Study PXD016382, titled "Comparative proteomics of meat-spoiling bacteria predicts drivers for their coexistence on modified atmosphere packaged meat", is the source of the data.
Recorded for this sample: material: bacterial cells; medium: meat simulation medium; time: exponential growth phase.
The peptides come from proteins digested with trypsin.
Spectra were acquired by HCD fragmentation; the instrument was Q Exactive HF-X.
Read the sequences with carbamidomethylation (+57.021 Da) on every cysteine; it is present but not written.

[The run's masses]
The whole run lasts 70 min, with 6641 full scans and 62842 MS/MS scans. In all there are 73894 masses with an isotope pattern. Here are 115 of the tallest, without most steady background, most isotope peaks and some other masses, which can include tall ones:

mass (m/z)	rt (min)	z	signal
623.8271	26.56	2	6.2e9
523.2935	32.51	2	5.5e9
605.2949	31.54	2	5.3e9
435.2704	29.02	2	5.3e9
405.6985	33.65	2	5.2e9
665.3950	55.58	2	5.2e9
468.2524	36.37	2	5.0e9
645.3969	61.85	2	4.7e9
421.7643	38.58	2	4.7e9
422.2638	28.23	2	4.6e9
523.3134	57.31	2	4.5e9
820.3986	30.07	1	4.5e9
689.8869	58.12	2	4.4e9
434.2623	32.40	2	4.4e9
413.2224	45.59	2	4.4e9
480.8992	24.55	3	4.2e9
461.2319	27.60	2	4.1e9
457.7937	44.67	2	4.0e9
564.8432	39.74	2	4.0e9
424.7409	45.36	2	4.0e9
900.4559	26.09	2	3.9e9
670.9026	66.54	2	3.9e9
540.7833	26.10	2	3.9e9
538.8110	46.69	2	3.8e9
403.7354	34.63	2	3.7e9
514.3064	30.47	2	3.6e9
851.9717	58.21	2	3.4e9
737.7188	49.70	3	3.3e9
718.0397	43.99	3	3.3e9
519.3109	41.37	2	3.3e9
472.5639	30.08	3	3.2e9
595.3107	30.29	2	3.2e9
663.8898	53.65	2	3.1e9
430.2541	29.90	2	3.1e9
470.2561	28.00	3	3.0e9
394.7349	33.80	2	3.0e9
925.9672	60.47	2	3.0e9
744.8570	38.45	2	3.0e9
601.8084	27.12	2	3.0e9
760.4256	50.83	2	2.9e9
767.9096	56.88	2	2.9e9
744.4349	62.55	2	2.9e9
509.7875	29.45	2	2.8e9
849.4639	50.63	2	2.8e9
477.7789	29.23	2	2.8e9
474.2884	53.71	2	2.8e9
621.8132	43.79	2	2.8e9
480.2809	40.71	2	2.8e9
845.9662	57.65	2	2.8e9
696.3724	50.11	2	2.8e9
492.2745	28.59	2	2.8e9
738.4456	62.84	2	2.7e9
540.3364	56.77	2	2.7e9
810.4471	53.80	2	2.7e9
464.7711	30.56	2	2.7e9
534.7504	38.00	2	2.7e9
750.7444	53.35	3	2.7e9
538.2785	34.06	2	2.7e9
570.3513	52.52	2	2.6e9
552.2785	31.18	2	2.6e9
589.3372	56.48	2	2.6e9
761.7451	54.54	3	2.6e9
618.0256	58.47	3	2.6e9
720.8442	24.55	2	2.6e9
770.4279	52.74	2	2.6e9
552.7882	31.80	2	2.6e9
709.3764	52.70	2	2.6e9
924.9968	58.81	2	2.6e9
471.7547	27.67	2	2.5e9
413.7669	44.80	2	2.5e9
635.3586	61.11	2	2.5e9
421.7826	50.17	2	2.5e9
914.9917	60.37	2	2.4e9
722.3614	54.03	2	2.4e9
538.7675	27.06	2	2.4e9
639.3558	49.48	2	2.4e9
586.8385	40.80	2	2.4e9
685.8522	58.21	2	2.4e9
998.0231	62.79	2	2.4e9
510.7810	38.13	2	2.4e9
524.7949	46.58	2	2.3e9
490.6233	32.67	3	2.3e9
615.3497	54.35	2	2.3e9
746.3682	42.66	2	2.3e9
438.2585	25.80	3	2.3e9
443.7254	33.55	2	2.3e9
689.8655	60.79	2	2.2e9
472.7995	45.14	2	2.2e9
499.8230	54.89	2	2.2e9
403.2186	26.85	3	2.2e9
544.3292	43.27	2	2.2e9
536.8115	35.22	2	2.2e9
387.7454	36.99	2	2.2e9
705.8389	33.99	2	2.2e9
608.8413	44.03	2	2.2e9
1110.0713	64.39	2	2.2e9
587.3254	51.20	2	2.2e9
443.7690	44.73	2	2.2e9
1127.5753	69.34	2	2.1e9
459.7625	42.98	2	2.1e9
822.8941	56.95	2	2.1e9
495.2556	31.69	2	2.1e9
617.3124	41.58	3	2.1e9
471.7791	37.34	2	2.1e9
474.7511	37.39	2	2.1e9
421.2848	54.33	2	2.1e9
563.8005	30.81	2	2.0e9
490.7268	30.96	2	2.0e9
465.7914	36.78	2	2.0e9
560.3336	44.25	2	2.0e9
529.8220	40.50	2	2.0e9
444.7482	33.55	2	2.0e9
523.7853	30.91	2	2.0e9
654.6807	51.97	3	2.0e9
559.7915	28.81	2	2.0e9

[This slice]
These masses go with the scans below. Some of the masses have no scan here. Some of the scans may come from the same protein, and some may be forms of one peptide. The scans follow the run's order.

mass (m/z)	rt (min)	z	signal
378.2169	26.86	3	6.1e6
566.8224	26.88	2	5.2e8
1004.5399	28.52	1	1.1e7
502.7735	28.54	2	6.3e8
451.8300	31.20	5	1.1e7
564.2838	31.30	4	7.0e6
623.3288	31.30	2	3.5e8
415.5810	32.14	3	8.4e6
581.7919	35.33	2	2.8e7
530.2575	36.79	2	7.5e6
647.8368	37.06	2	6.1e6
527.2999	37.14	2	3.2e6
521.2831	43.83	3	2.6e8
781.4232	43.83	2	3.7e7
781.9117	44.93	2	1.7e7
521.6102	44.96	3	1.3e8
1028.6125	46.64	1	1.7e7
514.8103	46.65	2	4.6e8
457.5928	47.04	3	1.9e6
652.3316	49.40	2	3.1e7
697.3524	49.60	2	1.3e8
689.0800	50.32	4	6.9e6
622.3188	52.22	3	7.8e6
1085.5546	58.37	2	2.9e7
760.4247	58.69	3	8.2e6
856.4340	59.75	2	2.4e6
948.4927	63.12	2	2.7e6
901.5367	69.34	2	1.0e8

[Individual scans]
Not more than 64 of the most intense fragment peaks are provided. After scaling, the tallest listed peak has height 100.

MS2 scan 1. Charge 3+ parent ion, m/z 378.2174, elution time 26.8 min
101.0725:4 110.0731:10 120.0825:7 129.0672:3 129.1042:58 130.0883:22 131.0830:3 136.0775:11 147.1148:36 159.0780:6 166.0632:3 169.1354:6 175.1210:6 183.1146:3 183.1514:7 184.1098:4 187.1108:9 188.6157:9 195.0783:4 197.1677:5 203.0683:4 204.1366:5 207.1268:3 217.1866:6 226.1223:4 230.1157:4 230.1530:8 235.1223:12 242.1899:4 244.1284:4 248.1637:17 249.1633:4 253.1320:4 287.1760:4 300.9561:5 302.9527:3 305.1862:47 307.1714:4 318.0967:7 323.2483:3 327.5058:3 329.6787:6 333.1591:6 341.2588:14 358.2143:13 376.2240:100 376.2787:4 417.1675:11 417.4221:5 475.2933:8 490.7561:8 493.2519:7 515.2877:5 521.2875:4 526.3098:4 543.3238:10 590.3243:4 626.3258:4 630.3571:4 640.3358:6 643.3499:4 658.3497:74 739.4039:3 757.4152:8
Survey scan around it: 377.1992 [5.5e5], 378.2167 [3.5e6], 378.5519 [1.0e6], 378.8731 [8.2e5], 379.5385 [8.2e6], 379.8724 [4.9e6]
Ion assignments: [(147.1148, "y1"), (248.1637, "y2"), (305.1862, "y3"), (376.2240, "y4"), (188.6157, "y4^2"), (475.2933, "y5"), (590.3243, "y6"), (242.1899, "b2"), (341.2588, "b3"), (543.3238, "b5"), (658.3497, "b6"), (329.6787, "b6^2"), (757.4152, "b7"), (129.1042, "y1-H2O"), (130.0883, "y1-NH3"), (230.1530, "y2-H2O"), (287.1760, "y3-H2O"), (358.2143, "y4-H2O"), (323.2483, "b3-H2O"), (640.3358, "b6-H2O"), (739.4039, "b7-H2O"), (630.3571, "a6"), (101.0725, "int AG-CO"), (129.0672, "int AG"), (131.0830, "int GT-CO"), (159.0780, "int GT"), (187.1108, "int VS"), (203.0683, "int SD"), (230.1157, "int AGT"), (318.0967, "int SDD"), (417.1675, "int VSDD")]
Proposed peptide: KIVSDDVAGTK
Confidence: 99%

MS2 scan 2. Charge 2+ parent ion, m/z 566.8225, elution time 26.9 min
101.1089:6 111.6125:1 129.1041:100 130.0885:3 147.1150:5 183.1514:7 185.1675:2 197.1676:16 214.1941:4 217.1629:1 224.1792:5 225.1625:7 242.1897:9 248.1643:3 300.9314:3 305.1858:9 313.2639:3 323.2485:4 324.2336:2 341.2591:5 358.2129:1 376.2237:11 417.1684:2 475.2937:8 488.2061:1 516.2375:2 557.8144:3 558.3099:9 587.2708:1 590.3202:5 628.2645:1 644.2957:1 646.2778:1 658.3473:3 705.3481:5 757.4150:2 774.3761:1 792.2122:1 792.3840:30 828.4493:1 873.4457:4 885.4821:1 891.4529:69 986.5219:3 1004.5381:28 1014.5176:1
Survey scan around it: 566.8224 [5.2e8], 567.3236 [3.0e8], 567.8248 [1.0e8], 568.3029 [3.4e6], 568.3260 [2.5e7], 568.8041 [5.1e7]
The same neutral mass as scan 1, in a different charge state and at about the same time. Recurring here: scan 1's b6, b7, y1, y2, y3, y4, y5 and y6.
Ion assignments: [(147.1150, "y1"), (248.1643, "y2"), (305.1858, "y3"), (376.2237, "y4"), (475.2937, "y5"), (590.3202, "y6"), (705.3481, "y7"), (792.3840, "y8"), (891.4529, "y9"), (1004.5381, "y10"), (242.1897, "b2"), (341.2591, "b3"), (658.3473, "b6"), (757.4150, "b7"), (828.4493, "b8"), (885.4821, "b9"), (986.5219, "b10"), (129.1041, "y1-H2O"), (130.0885, "y1-NH3"), (358.2129, "y4-H2O"), (774.3761, "y8-H2O"), (873.4457, "y9-H2O"), (224.1792, "b2-H2O"), (225.1625, "b2-NH3"), (323.2485, "b3-H2O"), (324.2336, "b3-NH3"), (101.1089, "a1"), (214.1941, "a2"), (313.2639, "a3"), (557.8144, "p-H2O^2"), (558.3099, "p-NH3^2"), (417.1684, "int VSDD")]
Proposed peptide: KIVSDDVAGTK
Confidence: 99%

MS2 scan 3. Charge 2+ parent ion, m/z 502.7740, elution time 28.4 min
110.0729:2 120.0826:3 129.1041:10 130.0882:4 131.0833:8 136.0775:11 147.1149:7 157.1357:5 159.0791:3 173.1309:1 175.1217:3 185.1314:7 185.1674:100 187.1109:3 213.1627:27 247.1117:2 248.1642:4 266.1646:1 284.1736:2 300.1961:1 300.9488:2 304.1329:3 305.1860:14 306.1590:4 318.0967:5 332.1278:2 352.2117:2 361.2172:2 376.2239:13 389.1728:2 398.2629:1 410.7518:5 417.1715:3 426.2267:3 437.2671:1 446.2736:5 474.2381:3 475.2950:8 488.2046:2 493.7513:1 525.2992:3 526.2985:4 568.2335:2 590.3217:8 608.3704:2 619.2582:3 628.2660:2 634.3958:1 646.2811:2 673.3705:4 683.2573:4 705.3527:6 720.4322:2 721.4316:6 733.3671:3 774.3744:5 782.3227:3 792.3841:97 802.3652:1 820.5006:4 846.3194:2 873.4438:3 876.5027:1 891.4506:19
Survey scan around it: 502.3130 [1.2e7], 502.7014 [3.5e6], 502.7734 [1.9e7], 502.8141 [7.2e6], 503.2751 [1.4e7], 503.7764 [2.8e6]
Relative to scan 1, this peptide measures about 128.10 Da lighter. The peaks in common include scan 1's y1, y2, y3, y4, y5 and y6. Moved by the same mass: scan 1's b3 to 213.1627 (b2 here).
Ion assignments: [(147.1149, "y1"), (248.1642, "y2"), (305.1860, "y3"), (376.2239, "y4"), (475.2950, "y5"), (590.3217, "y6"), (705.3527, "y7"), (792.3841, "y8"), (891.4506, "y9"), (213.1627, "b2"), (300.1961, "b3"), (129.1041, "y1-H2O"), (130.0882, "y1-NH3"), (774.3744, "y8-H2O"), (873.4438, "y9-H2O"), (185.1674, "a2"), (131.0833, "int GT-CO"), (159.0791, "int GT"), (187.1109, "int VS"), (318.0967, "int SDD")]
Proposed peptide: IVSDDVAGTK
Confidence: 99%

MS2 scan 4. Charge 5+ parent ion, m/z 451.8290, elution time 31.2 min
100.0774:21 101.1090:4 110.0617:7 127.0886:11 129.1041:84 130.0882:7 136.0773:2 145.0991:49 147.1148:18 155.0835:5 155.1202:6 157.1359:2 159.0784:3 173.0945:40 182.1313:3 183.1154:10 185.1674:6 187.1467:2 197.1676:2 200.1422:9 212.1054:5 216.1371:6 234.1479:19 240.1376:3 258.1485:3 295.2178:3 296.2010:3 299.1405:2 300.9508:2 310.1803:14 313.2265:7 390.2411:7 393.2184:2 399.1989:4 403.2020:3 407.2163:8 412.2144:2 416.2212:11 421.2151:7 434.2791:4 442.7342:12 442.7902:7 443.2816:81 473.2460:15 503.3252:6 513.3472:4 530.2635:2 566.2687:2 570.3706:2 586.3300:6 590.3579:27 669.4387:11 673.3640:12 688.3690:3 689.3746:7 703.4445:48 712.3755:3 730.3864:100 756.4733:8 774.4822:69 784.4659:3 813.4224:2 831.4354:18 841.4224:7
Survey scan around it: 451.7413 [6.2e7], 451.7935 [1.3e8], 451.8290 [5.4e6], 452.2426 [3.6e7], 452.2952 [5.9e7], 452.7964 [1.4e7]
Ion assignments: [(530.2635, "y15^3")]
Proposed peptide: WATHGIPSVNNAHPHQSTSGR at M+1
Confidence: 35%

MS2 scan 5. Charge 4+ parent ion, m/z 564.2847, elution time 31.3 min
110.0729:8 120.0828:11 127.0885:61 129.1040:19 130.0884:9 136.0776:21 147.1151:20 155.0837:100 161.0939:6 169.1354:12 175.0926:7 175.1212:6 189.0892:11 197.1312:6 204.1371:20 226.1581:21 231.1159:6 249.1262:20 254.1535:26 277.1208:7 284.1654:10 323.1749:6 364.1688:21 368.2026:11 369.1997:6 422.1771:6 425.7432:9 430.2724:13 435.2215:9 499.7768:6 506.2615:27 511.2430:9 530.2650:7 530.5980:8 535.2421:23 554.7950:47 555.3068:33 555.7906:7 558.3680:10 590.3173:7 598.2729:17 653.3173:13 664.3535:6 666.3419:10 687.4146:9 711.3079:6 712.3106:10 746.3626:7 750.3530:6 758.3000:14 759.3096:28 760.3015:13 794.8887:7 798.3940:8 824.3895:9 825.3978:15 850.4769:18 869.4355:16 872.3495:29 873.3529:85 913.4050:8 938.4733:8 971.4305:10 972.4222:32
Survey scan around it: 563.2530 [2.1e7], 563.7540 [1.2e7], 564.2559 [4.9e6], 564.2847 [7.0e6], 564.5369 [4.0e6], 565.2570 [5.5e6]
Ion assignments: [(175.1212, "y1"), (869.4355, "y8"), (435.2215, "y8^2"), (653.3173, "y12^2"), (746.3626, "y14^2"), (794.8887, "y15^2"), (530.2650, "y15^3"), (666.3419, "b6"), (535.2421, "b5-H2O"), (110.0729, "H immonium"), (530.5980, "y15^3 13C")]
Proposed peptide: WATHGIPSVNNAHPHQSTSGR
Confidence: 90%
Probable co-eluting peptide: GPVNCSFCGK/2 at m/z 563.25, with y1 147.1151, b2 155.0837, y2 204.1371, b3 254.1535, y3 364.1688, y4 511.2430, y5 598.2729, y7 872.3495

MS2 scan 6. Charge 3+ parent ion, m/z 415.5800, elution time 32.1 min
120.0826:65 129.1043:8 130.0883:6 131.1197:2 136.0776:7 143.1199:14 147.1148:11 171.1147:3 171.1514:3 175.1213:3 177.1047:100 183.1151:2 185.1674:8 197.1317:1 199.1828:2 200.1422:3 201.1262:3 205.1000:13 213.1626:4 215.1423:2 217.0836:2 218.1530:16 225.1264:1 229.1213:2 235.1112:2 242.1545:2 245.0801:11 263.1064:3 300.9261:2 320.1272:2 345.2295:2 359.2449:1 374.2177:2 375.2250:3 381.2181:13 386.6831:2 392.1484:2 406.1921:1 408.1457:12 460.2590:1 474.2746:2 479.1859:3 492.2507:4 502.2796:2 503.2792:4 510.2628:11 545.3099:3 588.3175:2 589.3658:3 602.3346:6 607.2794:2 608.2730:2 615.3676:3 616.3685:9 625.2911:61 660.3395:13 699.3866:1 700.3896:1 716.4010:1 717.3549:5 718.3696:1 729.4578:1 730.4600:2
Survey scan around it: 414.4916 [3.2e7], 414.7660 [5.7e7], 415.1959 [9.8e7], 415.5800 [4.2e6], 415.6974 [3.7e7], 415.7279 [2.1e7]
Ion assignments: no assignments
Proposed peptide: unidentified

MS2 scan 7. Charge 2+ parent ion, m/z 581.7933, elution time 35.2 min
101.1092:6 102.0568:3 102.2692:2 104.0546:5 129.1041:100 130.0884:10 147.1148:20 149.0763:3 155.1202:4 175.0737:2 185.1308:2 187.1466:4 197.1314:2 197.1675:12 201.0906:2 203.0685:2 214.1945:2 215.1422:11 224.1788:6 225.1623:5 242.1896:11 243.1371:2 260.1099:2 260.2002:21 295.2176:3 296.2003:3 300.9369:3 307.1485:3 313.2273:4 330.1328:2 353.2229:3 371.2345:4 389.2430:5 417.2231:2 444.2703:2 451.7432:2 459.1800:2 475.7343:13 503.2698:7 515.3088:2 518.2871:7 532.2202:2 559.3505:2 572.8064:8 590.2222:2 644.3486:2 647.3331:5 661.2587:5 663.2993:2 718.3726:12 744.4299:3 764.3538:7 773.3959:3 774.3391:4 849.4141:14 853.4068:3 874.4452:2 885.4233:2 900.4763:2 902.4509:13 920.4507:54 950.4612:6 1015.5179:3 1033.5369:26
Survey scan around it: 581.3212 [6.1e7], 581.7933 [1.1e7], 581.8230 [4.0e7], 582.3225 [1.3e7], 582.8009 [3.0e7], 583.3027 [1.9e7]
Ion assignments: [(147.1148, "y1"), (307.1485, "y2"), (503.2698, "y4"), (663.2993, "y5"), (764.3538, "y6"), (920.4507, "y8"), (1033.5369, "y9"), (243.1371, "b2"), (129.1041, "y1-H2O"), (130.0884, "y1-NH3"), (902.4509, "y8-H2O"), (1015.5179, "y9-H2O"), (102.0568, "a1"), (215.1422, "a2"), (371.2345, "int IGVT"), (101.1092, "K immonium")]
Proposed peptide: EIGVTCPVCK
Confidence: 99%
Probable co-eluting peptide: KLAMAEEELK/2 at m/z 581.32, with b2 242.1896, y2 260.2002, b3 313.2273, y3 389.2430, b4 444.2703, b5 515.3088, y4 518.2871, b6 644.3486, y5 647.3331, y6 718.3726, b7 773.3959, y7 849.4141

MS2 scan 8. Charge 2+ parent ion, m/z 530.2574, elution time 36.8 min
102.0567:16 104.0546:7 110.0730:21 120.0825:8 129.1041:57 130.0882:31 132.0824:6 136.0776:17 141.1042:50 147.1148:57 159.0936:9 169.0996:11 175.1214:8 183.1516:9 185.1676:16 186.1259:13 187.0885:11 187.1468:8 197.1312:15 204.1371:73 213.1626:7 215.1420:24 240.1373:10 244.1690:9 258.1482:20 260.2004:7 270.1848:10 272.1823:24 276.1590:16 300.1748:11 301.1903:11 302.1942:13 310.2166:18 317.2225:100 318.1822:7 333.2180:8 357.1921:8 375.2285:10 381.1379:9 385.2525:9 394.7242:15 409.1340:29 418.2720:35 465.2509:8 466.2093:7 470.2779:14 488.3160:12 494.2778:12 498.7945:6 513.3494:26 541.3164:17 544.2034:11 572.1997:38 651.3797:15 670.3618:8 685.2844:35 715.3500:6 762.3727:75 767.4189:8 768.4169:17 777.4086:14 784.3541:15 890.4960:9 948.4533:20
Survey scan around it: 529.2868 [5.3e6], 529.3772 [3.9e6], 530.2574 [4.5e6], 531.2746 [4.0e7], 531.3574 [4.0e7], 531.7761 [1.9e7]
Ion assignments: [(147.1148, "y1"), (276.1590, "y2"), (375.2285, "y3"), (488.3160, "y4"), (651.3797, "y5"), (394.7242, "y6^2"), (409.1340, "b3"), (572.1997, "b4"), (685.2844, "b5"), (784.3541, "b6"), (129.1041, "y1-H2O"), (130.0882, "y1-NH3"), (258.1482, "y2-H2O"), (381.1379, "a3"), (544.2034, "a4"), (102.0567, "E immonium"), (110.0730, "H immonium"), (136.0776, "Y immonium")]
Proposed peptide: CE[-18.0106]HYLVEK
Confidence: 90%

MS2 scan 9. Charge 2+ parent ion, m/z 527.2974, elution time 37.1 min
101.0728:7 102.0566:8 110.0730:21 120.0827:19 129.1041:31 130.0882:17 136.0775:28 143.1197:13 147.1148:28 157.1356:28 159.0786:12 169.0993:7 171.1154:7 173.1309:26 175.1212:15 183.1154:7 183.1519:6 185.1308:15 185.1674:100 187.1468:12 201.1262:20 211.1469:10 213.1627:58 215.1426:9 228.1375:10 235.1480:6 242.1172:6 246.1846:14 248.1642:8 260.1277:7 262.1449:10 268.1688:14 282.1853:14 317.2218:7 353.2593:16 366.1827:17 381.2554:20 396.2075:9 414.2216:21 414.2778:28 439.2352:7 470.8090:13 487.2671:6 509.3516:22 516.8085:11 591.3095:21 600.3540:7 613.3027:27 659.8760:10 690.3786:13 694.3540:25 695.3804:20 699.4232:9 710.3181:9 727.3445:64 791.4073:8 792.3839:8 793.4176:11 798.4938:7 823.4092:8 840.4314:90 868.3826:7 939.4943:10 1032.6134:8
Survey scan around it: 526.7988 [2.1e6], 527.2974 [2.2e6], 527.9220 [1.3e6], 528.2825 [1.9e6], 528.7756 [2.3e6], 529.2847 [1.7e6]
Ion assignments: no assignments
Proposed peptide: unknown

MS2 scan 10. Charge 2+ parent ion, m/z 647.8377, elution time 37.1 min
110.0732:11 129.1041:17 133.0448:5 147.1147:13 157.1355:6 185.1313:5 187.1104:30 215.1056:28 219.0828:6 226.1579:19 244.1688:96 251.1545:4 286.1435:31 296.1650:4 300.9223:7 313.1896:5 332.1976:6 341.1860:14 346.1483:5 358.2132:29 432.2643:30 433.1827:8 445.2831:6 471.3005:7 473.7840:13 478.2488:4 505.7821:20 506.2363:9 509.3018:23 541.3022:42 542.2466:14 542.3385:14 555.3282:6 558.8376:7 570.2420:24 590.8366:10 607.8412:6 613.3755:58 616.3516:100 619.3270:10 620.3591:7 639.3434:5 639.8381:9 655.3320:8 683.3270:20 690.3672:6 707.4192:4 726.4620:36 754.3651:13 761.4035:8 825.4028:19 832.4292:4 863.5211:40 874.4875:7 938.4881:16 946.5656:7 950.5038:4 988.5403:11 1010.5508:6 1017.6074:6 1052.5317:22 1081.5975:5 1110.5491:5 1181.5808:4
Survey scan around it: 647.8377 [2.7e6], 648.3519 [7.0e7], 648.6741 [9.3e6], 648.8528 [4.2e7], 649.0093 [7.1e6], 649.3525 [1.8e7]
Ion assignments: [(147.1147, "y1"), (332.1976, "y3"), (445.2831, "y4"), (707.4192, "y6"), (950.5038, "y8"), (1110.5491, "y9"), (1181.5808, "y10"), (185.1313, "b2"), (129.1041, "y1-H2O"), (570.2420, "b5-H2O"), (157.1355, "a2"), (133.0448, "C(cam) immonium")]
Proposed peptide: IACNEYVIGQK
Confidence: 90%
Probable co-eluting peptide: DVAM[+15.9949]HIAAINPK/2 at m/z 648.35, with b2 215.1056, y2 244.1688, b3 286.1435, y3 358.2132, b4 433.1827, y4 471.3005, y5 542.3385, y6 613.3755, b6 683.3270, y7 726.4620, b7 754.3651, b8 825.4028, y8 863.5211, b9 938.4881, b10 1052.5317, y10 1081.5975

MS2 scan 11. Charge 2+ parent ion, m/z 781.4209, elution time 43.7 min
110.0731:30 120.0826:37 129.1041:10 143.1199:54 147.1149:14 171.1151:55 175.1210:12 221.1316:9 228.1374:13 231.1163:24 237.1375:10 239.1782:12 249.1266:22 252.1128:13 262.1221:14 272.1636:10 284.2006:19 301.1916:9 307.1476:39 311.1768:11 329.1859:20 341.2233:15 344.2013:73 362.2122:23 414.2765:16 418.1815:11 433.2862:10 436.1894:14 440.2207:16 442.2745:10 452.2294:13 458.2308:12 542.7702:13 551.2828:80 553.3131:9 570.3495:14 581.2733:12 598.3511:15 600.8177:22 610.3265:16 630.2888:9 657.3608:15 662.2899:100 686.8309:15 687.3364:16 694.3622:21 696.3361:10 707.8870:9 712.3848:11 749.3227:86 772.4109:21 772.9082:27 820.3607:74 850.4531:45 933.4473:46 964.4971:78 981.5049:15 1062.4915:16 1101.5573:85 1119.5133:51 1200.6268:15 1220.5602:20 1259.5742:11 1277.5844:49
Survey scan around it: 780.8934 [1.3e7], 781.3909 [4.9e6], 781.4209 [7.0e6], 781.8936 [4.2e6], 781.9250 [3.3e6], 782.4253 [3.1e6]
Ion assignments: [(175.1210, "y1"), (452.2294, "y3"), (581.2733, "y4"), (694.3622, "y5"), (850.4531, "y7"), (964.4971, "y8"), (1101.5573, "y9"), (551.2828, "y9^2"), (1200.6268, "y10"), (600.8177, "y10^2"), (657.3608, "y11^2"), (707.8870, "y12^2"), (249.1266, "b2"), (362.2122, "b3"), (712.3848, "b6"), (542.7702, "y9-NH3^2"), (231.1163, "b2-H2O"), (344.2013, "b3-H2O"), (221.1316, "a2"), (772.4109, "p-H2O^2"), (772.9082, "p-NH3^2"), (237.1375, "int VH"), (252.1128, "int HN"), (110.0731, "H immonium"), (120.0826, "F immonium")]
Proposed peptide: FTLVHNGVIENYR
Confidence: 99%

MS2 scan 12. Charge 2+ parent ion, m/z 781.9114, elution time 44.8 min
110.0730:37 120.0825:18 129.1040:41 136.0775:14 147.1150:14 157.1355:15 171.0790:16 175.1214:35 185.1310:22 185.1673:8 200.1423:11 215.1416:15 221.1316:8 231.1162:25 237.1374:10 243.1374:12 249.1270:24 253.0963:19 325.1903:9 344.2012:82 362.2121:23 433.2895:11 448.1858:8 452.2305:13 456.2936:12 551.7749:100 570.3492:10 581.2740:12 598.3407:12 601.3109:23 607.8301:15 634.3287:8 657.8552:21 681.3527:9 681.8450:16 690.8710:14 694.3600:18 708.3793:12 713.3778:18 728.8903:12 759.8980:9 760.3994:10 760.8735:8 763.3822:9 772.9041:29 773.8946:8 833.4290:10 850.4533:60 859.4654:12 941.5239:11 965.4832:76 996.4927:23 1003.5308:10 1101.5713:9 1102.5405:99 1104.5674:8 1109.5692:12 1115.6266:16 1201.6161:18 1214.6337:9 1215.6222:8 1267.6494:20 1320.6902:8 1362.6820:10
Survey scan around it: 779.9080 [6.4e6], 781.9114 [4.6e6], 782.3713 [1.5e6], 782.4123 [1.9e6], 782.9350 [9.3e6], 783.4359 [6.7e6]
Relative to scan 11, this peptide measures about 0.98 Da heavier. The peaks in common include scan 11's b2, b3, y1, y3, y4, y5 and y7. Moved by the same mass, divided by the ion's charge: that scan's b6 to 713.3778, y8 to 965.4832, y9 to 1102.5405, y9^2 to 551.7749, y10 to 1201.6161.
Ion assignments: [(175.1214, "y1"), (452.2305, "y3"), (581.2740, "y4"), (694.3600, "y5"), (850.4533, "y7"), (965.4832, "y8"), (1102.5405, "y9"), (551.7749, "y9^2"), (1201.6161, "y10"), (601.3109, "y10^2"), (657.8552, "y11^2"), (708.3793, "y12^2"), (249.1270, "b2"), (362.2121, "b3"), (598.3407, "b5"), (713.3778, "b6"), (833.4290, "y7-NH3"), (231.1162, "b2-H2O"), (344.2012, "b3-H2O"), (221.1316, "a2"), (570.3492, "a5"), (772.9041, "p-H2O^2"), (215.1416, "int TL"), (237.1374, "int VH"), (243.1374, "int IE"), (253.0963, "int HN[+0.9840]"), (110.0730, "H immonium"), (120.0825, "F immonium"), (136.0775, "Y immonium")]
Proposed peptide: FTLVHN[+0.9840]GVIENYR
Confidence: 99%

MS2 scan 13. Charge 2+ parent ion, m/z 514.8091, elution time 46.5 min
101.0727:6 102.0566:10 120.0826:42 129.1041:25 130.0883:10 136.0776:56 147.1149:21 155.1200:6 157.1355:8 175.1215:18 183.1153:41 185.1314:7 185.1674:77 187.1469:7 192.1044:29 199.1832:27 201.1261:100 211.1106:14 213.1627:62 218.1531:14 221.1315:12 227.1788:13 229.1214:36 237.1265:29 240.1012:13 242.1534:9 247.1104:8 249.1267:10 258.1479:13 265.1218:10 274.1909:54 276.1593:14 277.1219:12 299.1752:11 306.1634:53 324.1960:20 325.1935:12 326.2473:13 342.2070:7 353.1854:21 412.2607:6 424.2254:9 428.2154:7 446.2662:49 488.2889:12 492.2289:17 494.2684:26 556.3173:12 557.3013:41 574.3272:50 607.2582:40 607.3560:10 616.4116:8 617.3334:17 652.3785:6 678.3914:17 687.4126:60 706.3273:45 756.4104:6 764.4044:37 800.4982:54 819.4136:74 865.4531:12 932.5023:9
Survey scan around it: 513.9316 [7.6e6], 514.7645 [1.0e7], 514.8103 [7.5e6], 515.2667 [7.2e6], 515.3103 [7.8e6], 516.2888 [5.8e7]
Ion assignments: [(147.1149, "y1"), (276.1593, "y2"), (446.2662, "y4"), (574.3272, "y5"), (687.4126, "y6"), (800.4982, "y7"), (229.1214, "b2"), (342.2070, "b3"), (129.1041, "y1-H2O"), (130.0883, "y1-NH3"), (258.1479, "y2-H2O"), (556.3173, "y5-H2O"), (557.3013, "y5-NH3"), (211.1106, "b2-H2O"), (324.1960, "b3-H2O"), (102.0566, "a1"), (201.1261, "a2"), (299.1752, "int LQG"), (326.2473, "int VLL"), (412.2607, "int LLQG"), (101.0727, "Q immonium")]
Proposed peptide: EVLLQGLEK
Confidence: 99%
Probable co-eluting peptide: YTFEVDVR/2 at m/z 514.76, with y1 175.1215, b2 265.1218, y2 274.1909, y4 488.2889, y5 617.3334, y6 764.4044, y7 865.4531

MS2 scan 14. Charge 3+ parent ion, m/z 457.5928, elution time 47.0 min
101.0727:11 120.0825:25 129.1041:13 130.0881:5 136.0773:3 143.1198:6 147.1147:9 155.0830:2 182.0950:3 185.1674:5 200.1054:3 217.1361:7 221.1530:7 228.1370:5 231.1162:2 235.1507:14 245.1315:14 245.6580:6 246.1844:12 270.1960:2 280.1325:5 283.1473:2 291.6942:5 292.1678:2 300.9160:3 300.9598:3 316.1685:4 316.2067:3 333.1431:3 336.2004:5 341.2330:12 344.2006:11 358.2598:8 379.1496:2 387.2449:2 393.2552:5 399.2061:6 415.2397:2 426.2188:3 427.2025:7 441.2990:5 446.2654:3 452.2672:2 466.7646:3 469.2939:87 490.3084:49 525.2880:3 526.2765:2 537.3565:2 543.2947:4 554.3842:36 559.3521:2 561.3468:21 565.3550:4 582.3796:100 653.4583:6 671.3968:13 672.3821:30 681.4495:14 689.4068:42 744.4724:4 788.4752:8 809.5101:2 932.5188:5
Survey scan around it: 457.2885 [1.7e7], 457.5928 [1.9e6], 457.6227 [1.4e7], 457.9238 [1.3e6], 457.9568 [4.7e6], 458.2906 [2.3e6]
Ion assignments: [(147.1147, "y1"), (446.2654, "y4"), (559.3521, "y5"), (932.5188, "y8"), (466.7646, "y8^2"), (129.1041, "y1-H2O"), (130.0881, "y1-NH3"), (283.1473, "a2"), (120.0825, "F immonium"), (136.0773, "Y immonium")]
Proposed peptide: FYKPFEIEVAK
Confidence: 90%
Probable co-eluting peptide: RLAQLVQAPFVK/3 at m/z 457.29, with y2 246.1844, b2 270.1960, b3 341.2330, y3 393.2552, b4 469.2939, y4 490.3084, y5 561.3468, b5 582.3796, b6 681.4495, y6 689.4068, y7 788.4752, b7 809.5101

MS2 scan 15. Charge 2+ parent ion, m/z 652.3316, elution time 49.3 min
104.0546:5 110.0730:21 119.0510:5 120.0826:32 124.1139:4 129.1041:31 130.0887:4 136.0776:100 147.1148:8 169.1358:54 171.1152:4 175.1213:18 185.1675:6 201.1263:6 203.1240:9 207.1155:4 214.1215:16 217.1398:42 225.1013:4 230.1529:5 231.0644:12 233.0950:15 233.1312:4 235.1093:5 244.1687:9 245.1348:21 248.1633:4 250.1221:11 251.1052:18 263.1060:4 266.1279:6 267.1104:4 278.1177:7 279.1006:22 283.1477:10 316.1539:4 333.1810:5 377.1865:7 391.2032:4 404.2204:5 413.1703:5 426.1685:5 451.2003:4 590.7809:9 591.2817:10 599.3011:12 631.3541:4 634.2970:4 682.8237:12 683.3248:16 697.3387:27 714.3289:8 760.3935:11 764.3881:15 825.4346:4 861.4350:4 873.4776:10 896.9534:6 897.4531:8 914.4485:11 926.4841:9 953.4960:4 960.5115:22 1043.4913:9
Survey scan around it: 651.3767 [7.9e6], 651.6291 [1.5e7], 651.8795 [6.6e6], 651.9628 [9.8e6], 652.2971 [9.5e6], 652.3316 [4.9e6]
Ion assignments: [(147.1148, "y1"), (333.1810, "y3"), (404.2204, "y4"), (631.3541, "y6"), (760.3935, "y7"), (873.4776, "y8"), (960.5115, "y9"), (231.0644, "b2"), (129.1041, "y1-H2O"), (130.0887, "y1-NH3"), (413.1703, "b4-H2O"), (316.1539, "a3")]
Proposed peptide: N[+0.9840]DISIENLAGEK
Confidence: 90%

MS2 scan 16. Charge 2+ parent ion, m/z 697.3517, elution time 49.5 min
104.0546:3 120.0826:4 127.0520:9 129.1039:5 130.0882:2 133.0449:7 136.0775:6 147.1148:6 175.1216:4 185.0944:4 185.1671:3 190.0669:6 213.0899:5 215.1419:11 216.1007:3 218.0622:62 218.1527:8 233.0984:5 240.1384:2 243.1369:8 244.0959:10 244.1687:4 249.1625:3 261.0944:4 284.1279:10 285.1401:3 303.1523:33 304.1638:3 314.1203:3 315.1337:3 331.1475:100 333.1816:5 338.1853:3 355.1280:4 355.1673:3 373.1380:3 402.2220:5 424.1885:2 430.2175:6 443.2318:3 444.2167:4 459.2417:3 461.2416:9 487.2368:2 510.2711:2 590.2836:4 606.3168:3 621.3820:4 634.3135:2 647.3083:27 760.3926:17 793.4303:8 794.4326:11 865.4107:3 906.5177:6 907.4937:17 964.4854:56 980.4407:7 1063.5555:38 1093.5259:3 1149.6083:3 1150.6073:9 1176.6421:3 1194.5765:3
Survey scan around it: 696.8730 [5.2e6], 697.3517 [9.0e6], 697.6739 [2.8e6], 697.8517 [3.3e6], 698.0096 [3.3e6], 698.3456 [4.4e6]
Ion assignments: [(147.1148, "y1"), (218.1527, "y2"), (333.1816, "y3"), (461.2416, "y4"), (590.2836, "y5"), (647.3083, "y6"), (760.3926, "y7"), (964.4854, "y9"), (1063.5555, "y10"), (1176.6421, "y11"), (218.0622, "b2"), (331.1475, "b3"), (430.2175, "b4"), (487.2368, "b5"), (634.3135, "b6"), (129.1039, "y1-H2O"), (130.0882, "y1-NH3"), (443.2318, "y4-H2O"), (444.2167, "y4-NH3"), (133.0449, "a1"), (190.0669, "a2"), (303.1523, "a3"), (402.2220, "a4"), (459.2417, "a5"), (606.3168, "a6"), (216.1007, "int QD-CO"), (244.0959, "int QD"), (315.1337, "int GEQ"), (355.1280, "int EQD-H2O"), (373.1380, "int EQD"), (120.0826, "F immonium")]
Proposed peptide: CGIVGFIGEQDAK
Confidence: 99%
Probable co-eluting peptide: IEDQLGDLAVYR/2 at m/z 696.37, with y1 175.1216, b2 243.1369, y2 338.1853, y5 621.3820, y7 793.4303, y8 906.5177, y10 1149.6083

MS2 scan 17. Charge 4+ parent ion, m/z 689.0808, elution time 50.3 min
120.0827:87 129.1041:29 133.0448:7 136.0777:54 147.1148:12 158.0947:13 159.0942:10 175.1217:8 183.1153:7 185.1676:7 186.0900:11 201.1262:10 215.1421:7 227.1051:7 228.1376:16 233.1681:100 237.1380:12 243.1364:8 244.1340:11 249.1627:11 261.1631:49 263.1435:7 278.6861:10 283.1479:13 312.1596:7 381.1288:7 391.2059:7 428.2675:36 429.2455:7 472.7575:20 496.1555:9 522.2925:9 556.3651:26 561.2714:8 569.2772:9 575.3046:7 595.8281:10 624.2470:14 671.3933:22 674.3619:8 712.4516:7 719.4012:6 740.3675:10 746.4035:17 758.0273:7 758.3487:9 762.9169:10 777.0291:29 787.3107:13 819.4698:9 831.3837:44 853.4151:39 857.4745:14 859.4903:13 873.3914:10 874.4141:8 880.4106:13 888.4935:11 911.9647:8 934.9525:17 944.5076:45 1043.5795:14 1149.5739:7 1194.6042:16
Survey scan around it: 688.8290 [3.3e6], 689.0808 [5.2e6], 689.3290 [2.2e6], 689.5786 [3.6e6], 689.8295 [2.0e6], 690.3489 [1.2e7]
Ion assignments: [(175.1217, "y1"), (428.2675, "y4"), (556.3651, "y5"), (278.6861, "y5^2"), (671.3933, "y6"), (857.4745, "y7"), (429.2455, "y7^2"), (944.5076, "y8"), (472.7575, "y8^2"), (1043.5795, "y9"), (522.2925, "y9^2"), (595.8281, "y10^2"), (740.3675, "y12^2"), (853.4151, "y14^2"), (569.2772, "y14^3"), (934.9525, "y15^2"), (758.0273, "y18^3"), (777.0291, "y19^3"), (831.3837, "y20^3"), (880.4106, "y21^3"), (261.1631, "b2"), (158.0947, "y1-NH3"), (233.1681, "a2"), (227.1051, "int PE"), (244.1340, "int DK"), (381.1288, "int YGC"), (496.1555, "int YGCD"), (120.0827, "F immonium"), (133.0448, "C(cam) immonium"), (136.0777, "Y immonium"), (159.0942, "W immonium")]
Proposed peptide: LFYGCDKYPECEFVSWDKPVGR at M+1
Confidence: 50%
Next best: IFYGCDKYPECEFVSWDKPVGR at M+1 - 50%
Leucine and isoleucine cannot be told apart here.

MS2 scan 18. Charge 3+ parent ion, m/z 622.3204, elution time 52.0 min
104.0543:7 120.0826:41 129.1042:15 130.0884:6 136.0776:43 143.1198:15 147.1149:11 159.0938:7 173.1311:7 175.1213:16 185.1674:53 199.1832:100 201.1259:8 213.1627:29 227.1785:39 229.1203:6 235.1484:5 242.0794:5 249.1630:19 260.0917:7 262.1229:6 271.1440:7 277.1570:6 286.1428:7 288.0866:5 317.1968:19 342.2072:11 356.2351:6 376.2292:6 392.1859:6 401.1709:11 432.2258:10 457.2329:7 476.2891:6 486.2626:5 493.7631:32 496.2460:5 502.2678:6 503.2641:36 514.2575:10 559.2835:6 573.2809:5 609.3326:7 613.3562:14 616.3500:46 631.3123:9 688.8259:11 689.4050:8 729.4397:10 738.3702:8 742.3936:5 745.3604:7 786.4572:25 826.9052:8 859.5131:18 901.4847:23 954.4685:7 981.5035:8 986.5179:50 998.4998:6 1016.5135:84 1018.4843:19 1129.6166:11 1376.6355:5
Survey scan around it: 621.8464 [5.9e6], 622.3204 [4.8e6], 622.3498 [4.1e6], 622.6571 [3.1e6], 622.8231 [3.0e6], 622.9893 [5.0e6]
Ion assignments: [(175.1213, "y1"), (476.2891, "y4"), (613.3562, "y5"), (742.3936, "y6"), (986.5179, "y8"), (493.7631, "y8^2"), (559.2835, "y9^2"), (631.3123, "y11^2"), (1376.6355, "y12"), (688.8259, "y12^2"), (826.9052, "y14^2"), (213.1627, "b2"), (376.2292, "b3"), (185.1674, "a2"), (242.0794, "int DSG-H2O"), (260.0917, "int DSG"), (392.1859, "int YLD"), (104.0543, "M immonium"), (120.0826, "F immonium"), (136.0776, "Y immonium")]
Proposed peptide: IVYLDSGMPFEHSITR
Confidence: 99%

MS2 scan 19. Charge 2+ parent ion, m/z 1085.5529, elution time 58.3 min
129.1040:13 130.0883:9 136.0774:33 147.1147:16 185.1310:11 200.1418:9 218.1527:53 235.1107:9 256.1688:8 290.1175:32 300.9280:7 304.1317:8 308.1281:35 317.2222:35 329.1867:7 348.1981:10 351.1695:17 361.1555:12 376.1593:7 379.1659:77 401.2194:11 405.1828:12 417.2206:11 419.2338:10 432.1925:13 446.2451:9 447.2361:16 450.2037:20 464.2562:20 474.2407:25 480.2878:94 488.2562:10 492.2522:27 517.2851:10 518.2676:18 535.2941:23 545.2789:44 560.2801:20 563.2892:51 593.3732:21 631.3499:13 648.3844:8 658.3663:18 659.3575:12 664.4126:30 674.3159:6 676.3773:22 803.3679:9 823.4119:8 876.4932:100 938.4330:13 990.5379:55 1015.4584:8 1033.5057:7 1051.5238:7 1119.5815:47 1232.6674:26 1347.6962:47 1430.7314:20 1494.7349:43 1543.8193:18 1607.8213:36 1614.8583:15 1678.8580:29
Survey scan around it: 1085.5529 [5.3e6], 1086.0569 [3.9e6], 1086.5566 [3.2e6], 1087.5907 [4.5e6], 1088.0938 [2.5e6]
Ion assignments: [(147.1147, "y1"), (218.1527, "y2"), (317.2222, "y3"), (480.2878, "y4"), (593.3732, "y5"), (664.4126, "y6"), (876.4932, "y8"), (990.5379, "y9"), (1119.5815, "y10"), (1232.6674, "y11"), (1347.6962, "y12"), (1494.7349, "y13"), (1607.8213, "y14"), (1678.8580, "y15"), (308.1281, "b3"), (379.1659, "b4"), (492.2522, "b5"), (563.2892, "b6"), (676.3773, "b7"), (823.4119, "b8"), (938.4330, "b9"), (1051.5238, "b10"), (129.1040, "y1-H2O"), (130.0883, "y1-NH3"), (200.1418, "y2-H2O"), (1430.7314, "y13-CH4SO"), (1543.8193, "y14-CH4SO"), (1614.8583, "y15-CH4SO"), (290.1175, "b3-H2O"), (361.1555, "b4-H2O"), (474.2407, "b5-H2O"), (545.2789, "b6-H2O"), (658.3663, "b7-H2O"), (1033.5057, "b10-H2O"), (351.1695, "a4"), (464.2562, "a5"), (535.2941, "a6"), (648.3844, "a7"), (185.1310, "int AL"), (235.1107, "int YA"), (256.1688, "int ALA"), (348.1981, "int YAL"), (376.1593, "int LM[+15.9949]D"), (419.2338, "int YALA"), (560.2801, "int PDAIY"), (136.0774, "Y immonium")]
Proposed peptide: GSYALALM[+15.9949]DLENPDAIYVAK
Confidence: 99%

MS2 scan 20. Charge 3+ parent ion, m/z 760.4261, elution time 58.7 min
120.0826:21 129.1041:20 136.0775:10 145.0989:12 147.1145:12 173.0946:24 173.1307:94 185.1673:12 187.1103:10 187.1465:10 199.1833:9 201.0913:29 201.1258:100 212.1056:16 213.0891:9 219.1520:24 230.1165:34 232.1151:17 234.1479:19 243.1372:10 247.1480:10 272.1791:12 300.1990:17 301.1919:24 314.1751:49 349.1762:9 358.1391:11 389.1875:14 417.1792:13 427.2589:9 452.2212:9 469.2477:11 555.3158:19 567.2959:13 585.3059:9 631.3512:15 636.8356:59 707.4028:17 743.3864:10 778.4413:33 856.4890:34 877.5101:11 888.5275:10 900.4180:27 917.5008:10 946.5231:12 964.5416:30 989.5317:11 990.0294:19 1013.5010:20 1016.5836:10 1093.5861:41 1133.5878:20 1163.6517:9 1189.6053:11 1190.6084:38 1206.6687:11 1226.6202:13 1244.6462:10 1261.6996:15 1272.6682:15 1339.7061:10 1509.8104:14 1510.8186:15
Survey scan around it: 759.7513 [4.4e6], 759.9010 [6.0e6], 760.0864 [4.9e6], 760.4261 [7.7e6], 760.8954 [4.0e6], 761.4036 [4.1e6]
Ion assignments: [(147.1145, "y1"), (234.1479, "y2"), (349.1762, "y3"), (585.3059, "y5"), (900.4180, "y8"), (1013.5010, "y9"), (1226.6202, "y11"), (1339.7061, "y12"), (1509.8104, "y14"), (917.5008, "y17^2"), (989.5317, "y19^2"), (201.1258, "b2"), (300.1990, "b3"), (129.1041, "y1-H2O"), (567.2959, "y5-H2O"), (173.1307, "a2"), (990.0294, "y19^2 13C"), (1510.8186, "y14 13C")]
Proposed peptide: SLVSGPNIGLLNVLGEEHVDSK at M+2
Confidence: 90%

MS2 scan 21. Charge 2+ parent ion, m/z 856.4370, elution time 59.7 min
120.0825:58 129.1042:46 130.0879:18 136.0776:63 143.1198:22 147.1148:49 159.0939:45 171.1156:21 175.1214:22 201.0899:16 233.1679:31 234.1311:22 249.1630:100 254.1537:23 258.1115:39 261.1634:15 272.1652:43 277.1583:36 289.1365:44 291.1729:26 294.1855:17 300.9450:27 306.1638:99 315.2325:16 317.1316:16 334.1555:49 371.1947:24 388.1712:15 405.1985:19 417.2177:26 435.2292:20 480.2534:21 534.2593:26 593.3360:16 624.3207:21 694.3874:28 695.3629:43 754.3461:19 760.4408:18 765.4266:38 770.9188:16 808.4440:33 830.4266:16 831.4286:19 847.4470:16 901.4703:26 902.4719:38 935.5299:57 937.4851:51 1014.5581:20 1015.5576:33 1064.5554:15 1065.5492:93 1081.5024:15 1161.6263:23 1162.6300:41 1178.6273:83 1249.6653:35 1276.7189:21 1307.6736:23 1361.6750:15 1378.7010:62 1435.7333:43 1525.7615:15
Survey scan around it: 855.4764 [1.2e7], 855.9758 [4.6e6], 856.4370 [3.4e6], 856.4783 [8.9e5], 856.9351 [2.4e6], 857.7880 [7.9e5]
Ion assignments: [(147.1148, "y1"), (294.1855, "y2"), (480.2534, "y4"), (593.3360, "y5"), (694.3874, "y6"), (765.4266, "y7"), (935.5299, "y9"), (1178.6273, "y11"), (1307.6736, "y12"), (1378.7010, "y13"), (1525.7615, "y14"), (334.1555, "b2"), (405.1985, "b3"), (129.1042, "y1-H2O"), (130.0879, "y1-NH3"), (277.1583, "y2-NH3"), (1361.6750, "y13-NH3"), (306.1638, "a2"), (371.1947, "int EGLA"), (120.0825, "F immonium"), (159.0939, "W immonium")]
Proposed peptide: WFAENEGLATLDAFK
Confidence: 99%

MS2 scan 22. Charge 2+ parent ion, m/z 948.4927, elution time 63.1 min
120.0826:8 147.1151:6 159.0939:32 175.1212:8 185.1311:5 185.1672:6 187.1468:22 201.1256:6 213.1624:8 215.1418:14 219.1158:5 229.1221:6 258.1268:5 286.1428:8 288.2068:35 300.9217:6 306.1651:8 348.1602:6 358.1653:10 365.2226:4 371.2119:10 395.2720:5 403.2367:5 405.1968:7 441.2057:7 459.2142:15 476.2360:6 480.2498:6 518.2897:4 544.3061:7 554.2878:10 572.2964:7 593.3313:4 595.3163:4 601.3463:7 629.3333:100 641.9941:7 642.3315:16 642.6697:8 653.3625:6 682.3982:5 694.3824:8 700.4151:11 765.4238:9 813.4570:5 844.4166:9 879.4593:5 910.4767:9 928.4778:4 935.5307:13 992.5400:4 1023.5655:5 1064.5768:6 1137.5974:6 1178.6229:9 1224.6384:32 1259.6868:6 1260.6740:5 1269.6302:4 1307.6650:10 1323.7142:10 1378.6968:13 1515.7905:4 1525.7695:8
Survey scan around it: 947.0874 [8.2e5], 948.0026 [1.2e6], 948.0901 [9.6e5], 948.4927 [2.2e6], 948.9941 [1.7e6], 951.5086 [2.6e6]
Against scan 21, this peptide measures about 184.11 Da heavier. Recurring here: scan 21's y5, y6, y7, y9, y11, y12, y13 and y14.
Ion assignments: [(147.1151, "y1"), (365.2226, "y3"), (480.2498, "y4"), (593.3313, "y5"), (694.3824, "y6"), (765.4238, "y7"), (935.5307, "y9"), (1064.5768, "y10"), (1178.6229, "y11"), (1307.6650, "y12"), (1378.6968, "y13"), (1525.7695, "y14"), (185.1311, "b2"), (371.2119, "b3"), (518.2897, "b4"), (348.1602, "int FAE"), (405.1968, "int AWF"), (476.2360, "int AWFA"), (120.0826, "F immonium"), (159.0939, "W immonium")]
Proposed peptide: IAWFAENEGLATLDAFK
Confidence: 99%

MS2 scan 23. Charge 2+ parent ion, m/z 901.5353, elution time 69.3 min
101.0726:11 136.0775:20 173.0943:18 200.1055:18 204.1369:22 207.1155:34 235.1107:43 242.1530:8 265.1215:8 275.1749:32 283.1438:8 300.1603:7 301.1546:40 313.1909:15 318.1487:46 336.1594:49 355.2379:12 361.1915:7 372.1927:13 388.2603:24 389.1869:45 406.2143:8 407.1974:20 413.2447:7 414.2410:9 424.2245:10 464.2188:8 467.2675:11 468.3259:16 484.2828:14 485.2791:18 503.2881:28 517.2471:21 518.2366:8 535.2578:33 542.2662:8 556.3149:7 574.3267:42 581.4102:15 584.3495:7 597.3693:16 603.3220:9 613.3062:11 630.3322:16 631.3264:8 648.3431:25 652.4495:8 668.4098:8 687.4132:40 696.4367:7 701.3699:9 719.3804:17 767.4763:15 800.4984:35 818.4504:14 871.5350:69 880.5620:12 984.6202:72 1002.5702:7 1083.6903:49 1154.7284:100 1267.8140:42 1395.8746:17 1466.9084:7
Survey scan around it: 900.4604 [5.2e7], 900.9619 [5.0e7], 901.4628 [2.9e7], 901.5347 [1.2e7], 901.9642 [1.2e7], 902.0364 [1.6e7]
Ion assignments: [(204.1369, "y2"), (800.4984, "y8"), (871.5350, "y9"), (984.6202, "y10"), (1083.6903, "y11"), (1154.7284, "y12"), (1267.8140, "y13"), (1395.8746, "y14"), (1466.9084, "y15"), (235.1107, "b2"), (336.1594, "b3"), (407.1974, "b4"), (535.2578, "b5"), (648.3431, "b6"), (719.3804, "b7"), (818.4504, "b8"), (1002.5702, "b10"), (318.1487, "b3-H2O"), (389.1869, "b4-H2O"), (517.2471, "b5-H2O"), (630.3322, "b6-H2O"), (701.3699, "b7-H2O"), (207.1155, "a2"), (173.0943, "int TA"), (200.1055, "int AQ"), (242.1530, "int QI"), (265.1215, "int YT"), (283.1438, "int TAQ-H2O"), (300.1603, "int LAD"), (301.1546, "int TAQ"), (313.1909, "int AQI"), (355.2379, "int AVLA"), (414.2410, "int TAQI"), (464.2188, "int YTAQ"), (101.0726, "Q immonium"), (136.0775, "Y immonium")]
Proposed peptide: AYTAQIAVLAVLADVVGK
Confidence: 95%

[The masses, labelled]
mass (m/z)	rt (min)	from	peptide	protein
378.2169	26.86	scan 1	KIVSDDVAGTK	glmS
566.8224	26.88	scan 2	KIVSDDVAGTK	glmS
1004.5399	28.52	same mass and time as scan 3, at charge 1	IVSDDVAGTK	glmS
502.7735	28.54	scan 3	IVSDDVAGTK	glmS
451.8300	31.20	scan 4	WATHGIPSVNNAHPHQSTSGR at M+1 (only a guess)	glmS, if the peptide is right
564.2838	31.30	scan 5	WATHGIPSVNNAHPHQSTSGR	glmS
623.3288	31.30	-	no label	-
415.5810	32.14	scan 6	no label	-
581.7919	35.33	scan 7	EIGVTCPVCK	topA
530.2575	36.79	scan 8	CE[-18.0106]HYLVEK	topA (or a close relative)
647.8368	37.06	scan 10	IACNEYVIGQK	GntR family transcriptional regulator (A0AAW9K8V1)
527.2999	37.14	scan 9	no label	-
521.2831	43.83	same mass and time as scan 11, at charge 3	FTLVHNGVIENYR	glmS
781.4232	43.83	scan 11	FTLVHNGVIENYR	glmS
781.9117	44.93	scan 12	FTLVHN[+0.9840]GVIENYR	glmS
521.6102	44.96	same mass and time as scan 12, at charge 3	FTLVHN[+0.9840]GVIENYR	glmS
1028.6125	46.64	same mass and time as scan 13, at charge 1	EVLLQGLEK	glmS
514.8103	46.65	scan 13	EVLLQGLEK	glmS
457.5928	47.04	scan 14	FYKPFEIEVAK	topA
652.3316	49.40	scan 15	N[+0.9840]DISIENLAGEK	glmS
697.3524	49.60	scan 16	CGIVGFIGEQDAK	glmS
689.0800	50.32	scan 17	LFYGCDKYPECEFVSWDKPVGR at M+1 (I or L uncertain)	topA
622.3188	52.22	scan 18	IVYLDSGMPFEHSITR	GntR family transcriptional regulator (A0AAW9K8V1)
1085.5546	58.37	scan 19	GSYALALM[+15.9949]DLENPDAIYVAK	glmS
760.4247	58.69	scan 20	SLVSGPNIGLLNVLGEEHVDSK at M+2	GntR family transcriptional regulator (A0AAW9K8V1)
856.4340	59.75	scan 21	WFAENEGLATLDAFK	glmS
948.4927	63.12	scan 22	IAWFAENEGLATLDAFK	glmS
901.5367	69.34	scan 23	AYTAQIAVLAVLADVVGK	a variant or close relative of glmS

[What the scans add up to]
- Scans 1, 2, 3, 5, 11, 12, 13, 15, 16, 19, 21, 22 and 23: 11 peptides of Glutamine--fructose-6-phosphate aminotransferase [isomerizing] (glmS, A0AAW9JYT9) or of its close relatives. Scan 4 may belong here too.
- Scans 7, 8, 14 and 17: 4 peptides of DNA topoisomerase 1 (topA, A0AAW9K402). These scans cover residues 551-561, 615-624, 638-659 and 664-671 of its 692 residues. 1 of the peptides could also come from a close relative.
- Scans 10, 18 and 20: 3 peptides of GntR family transcriptional regulator (RAK27_14740, A0AAW9K8V1). These scans cover residues 18-28, 77-98 and 207-222 of its 237 residues.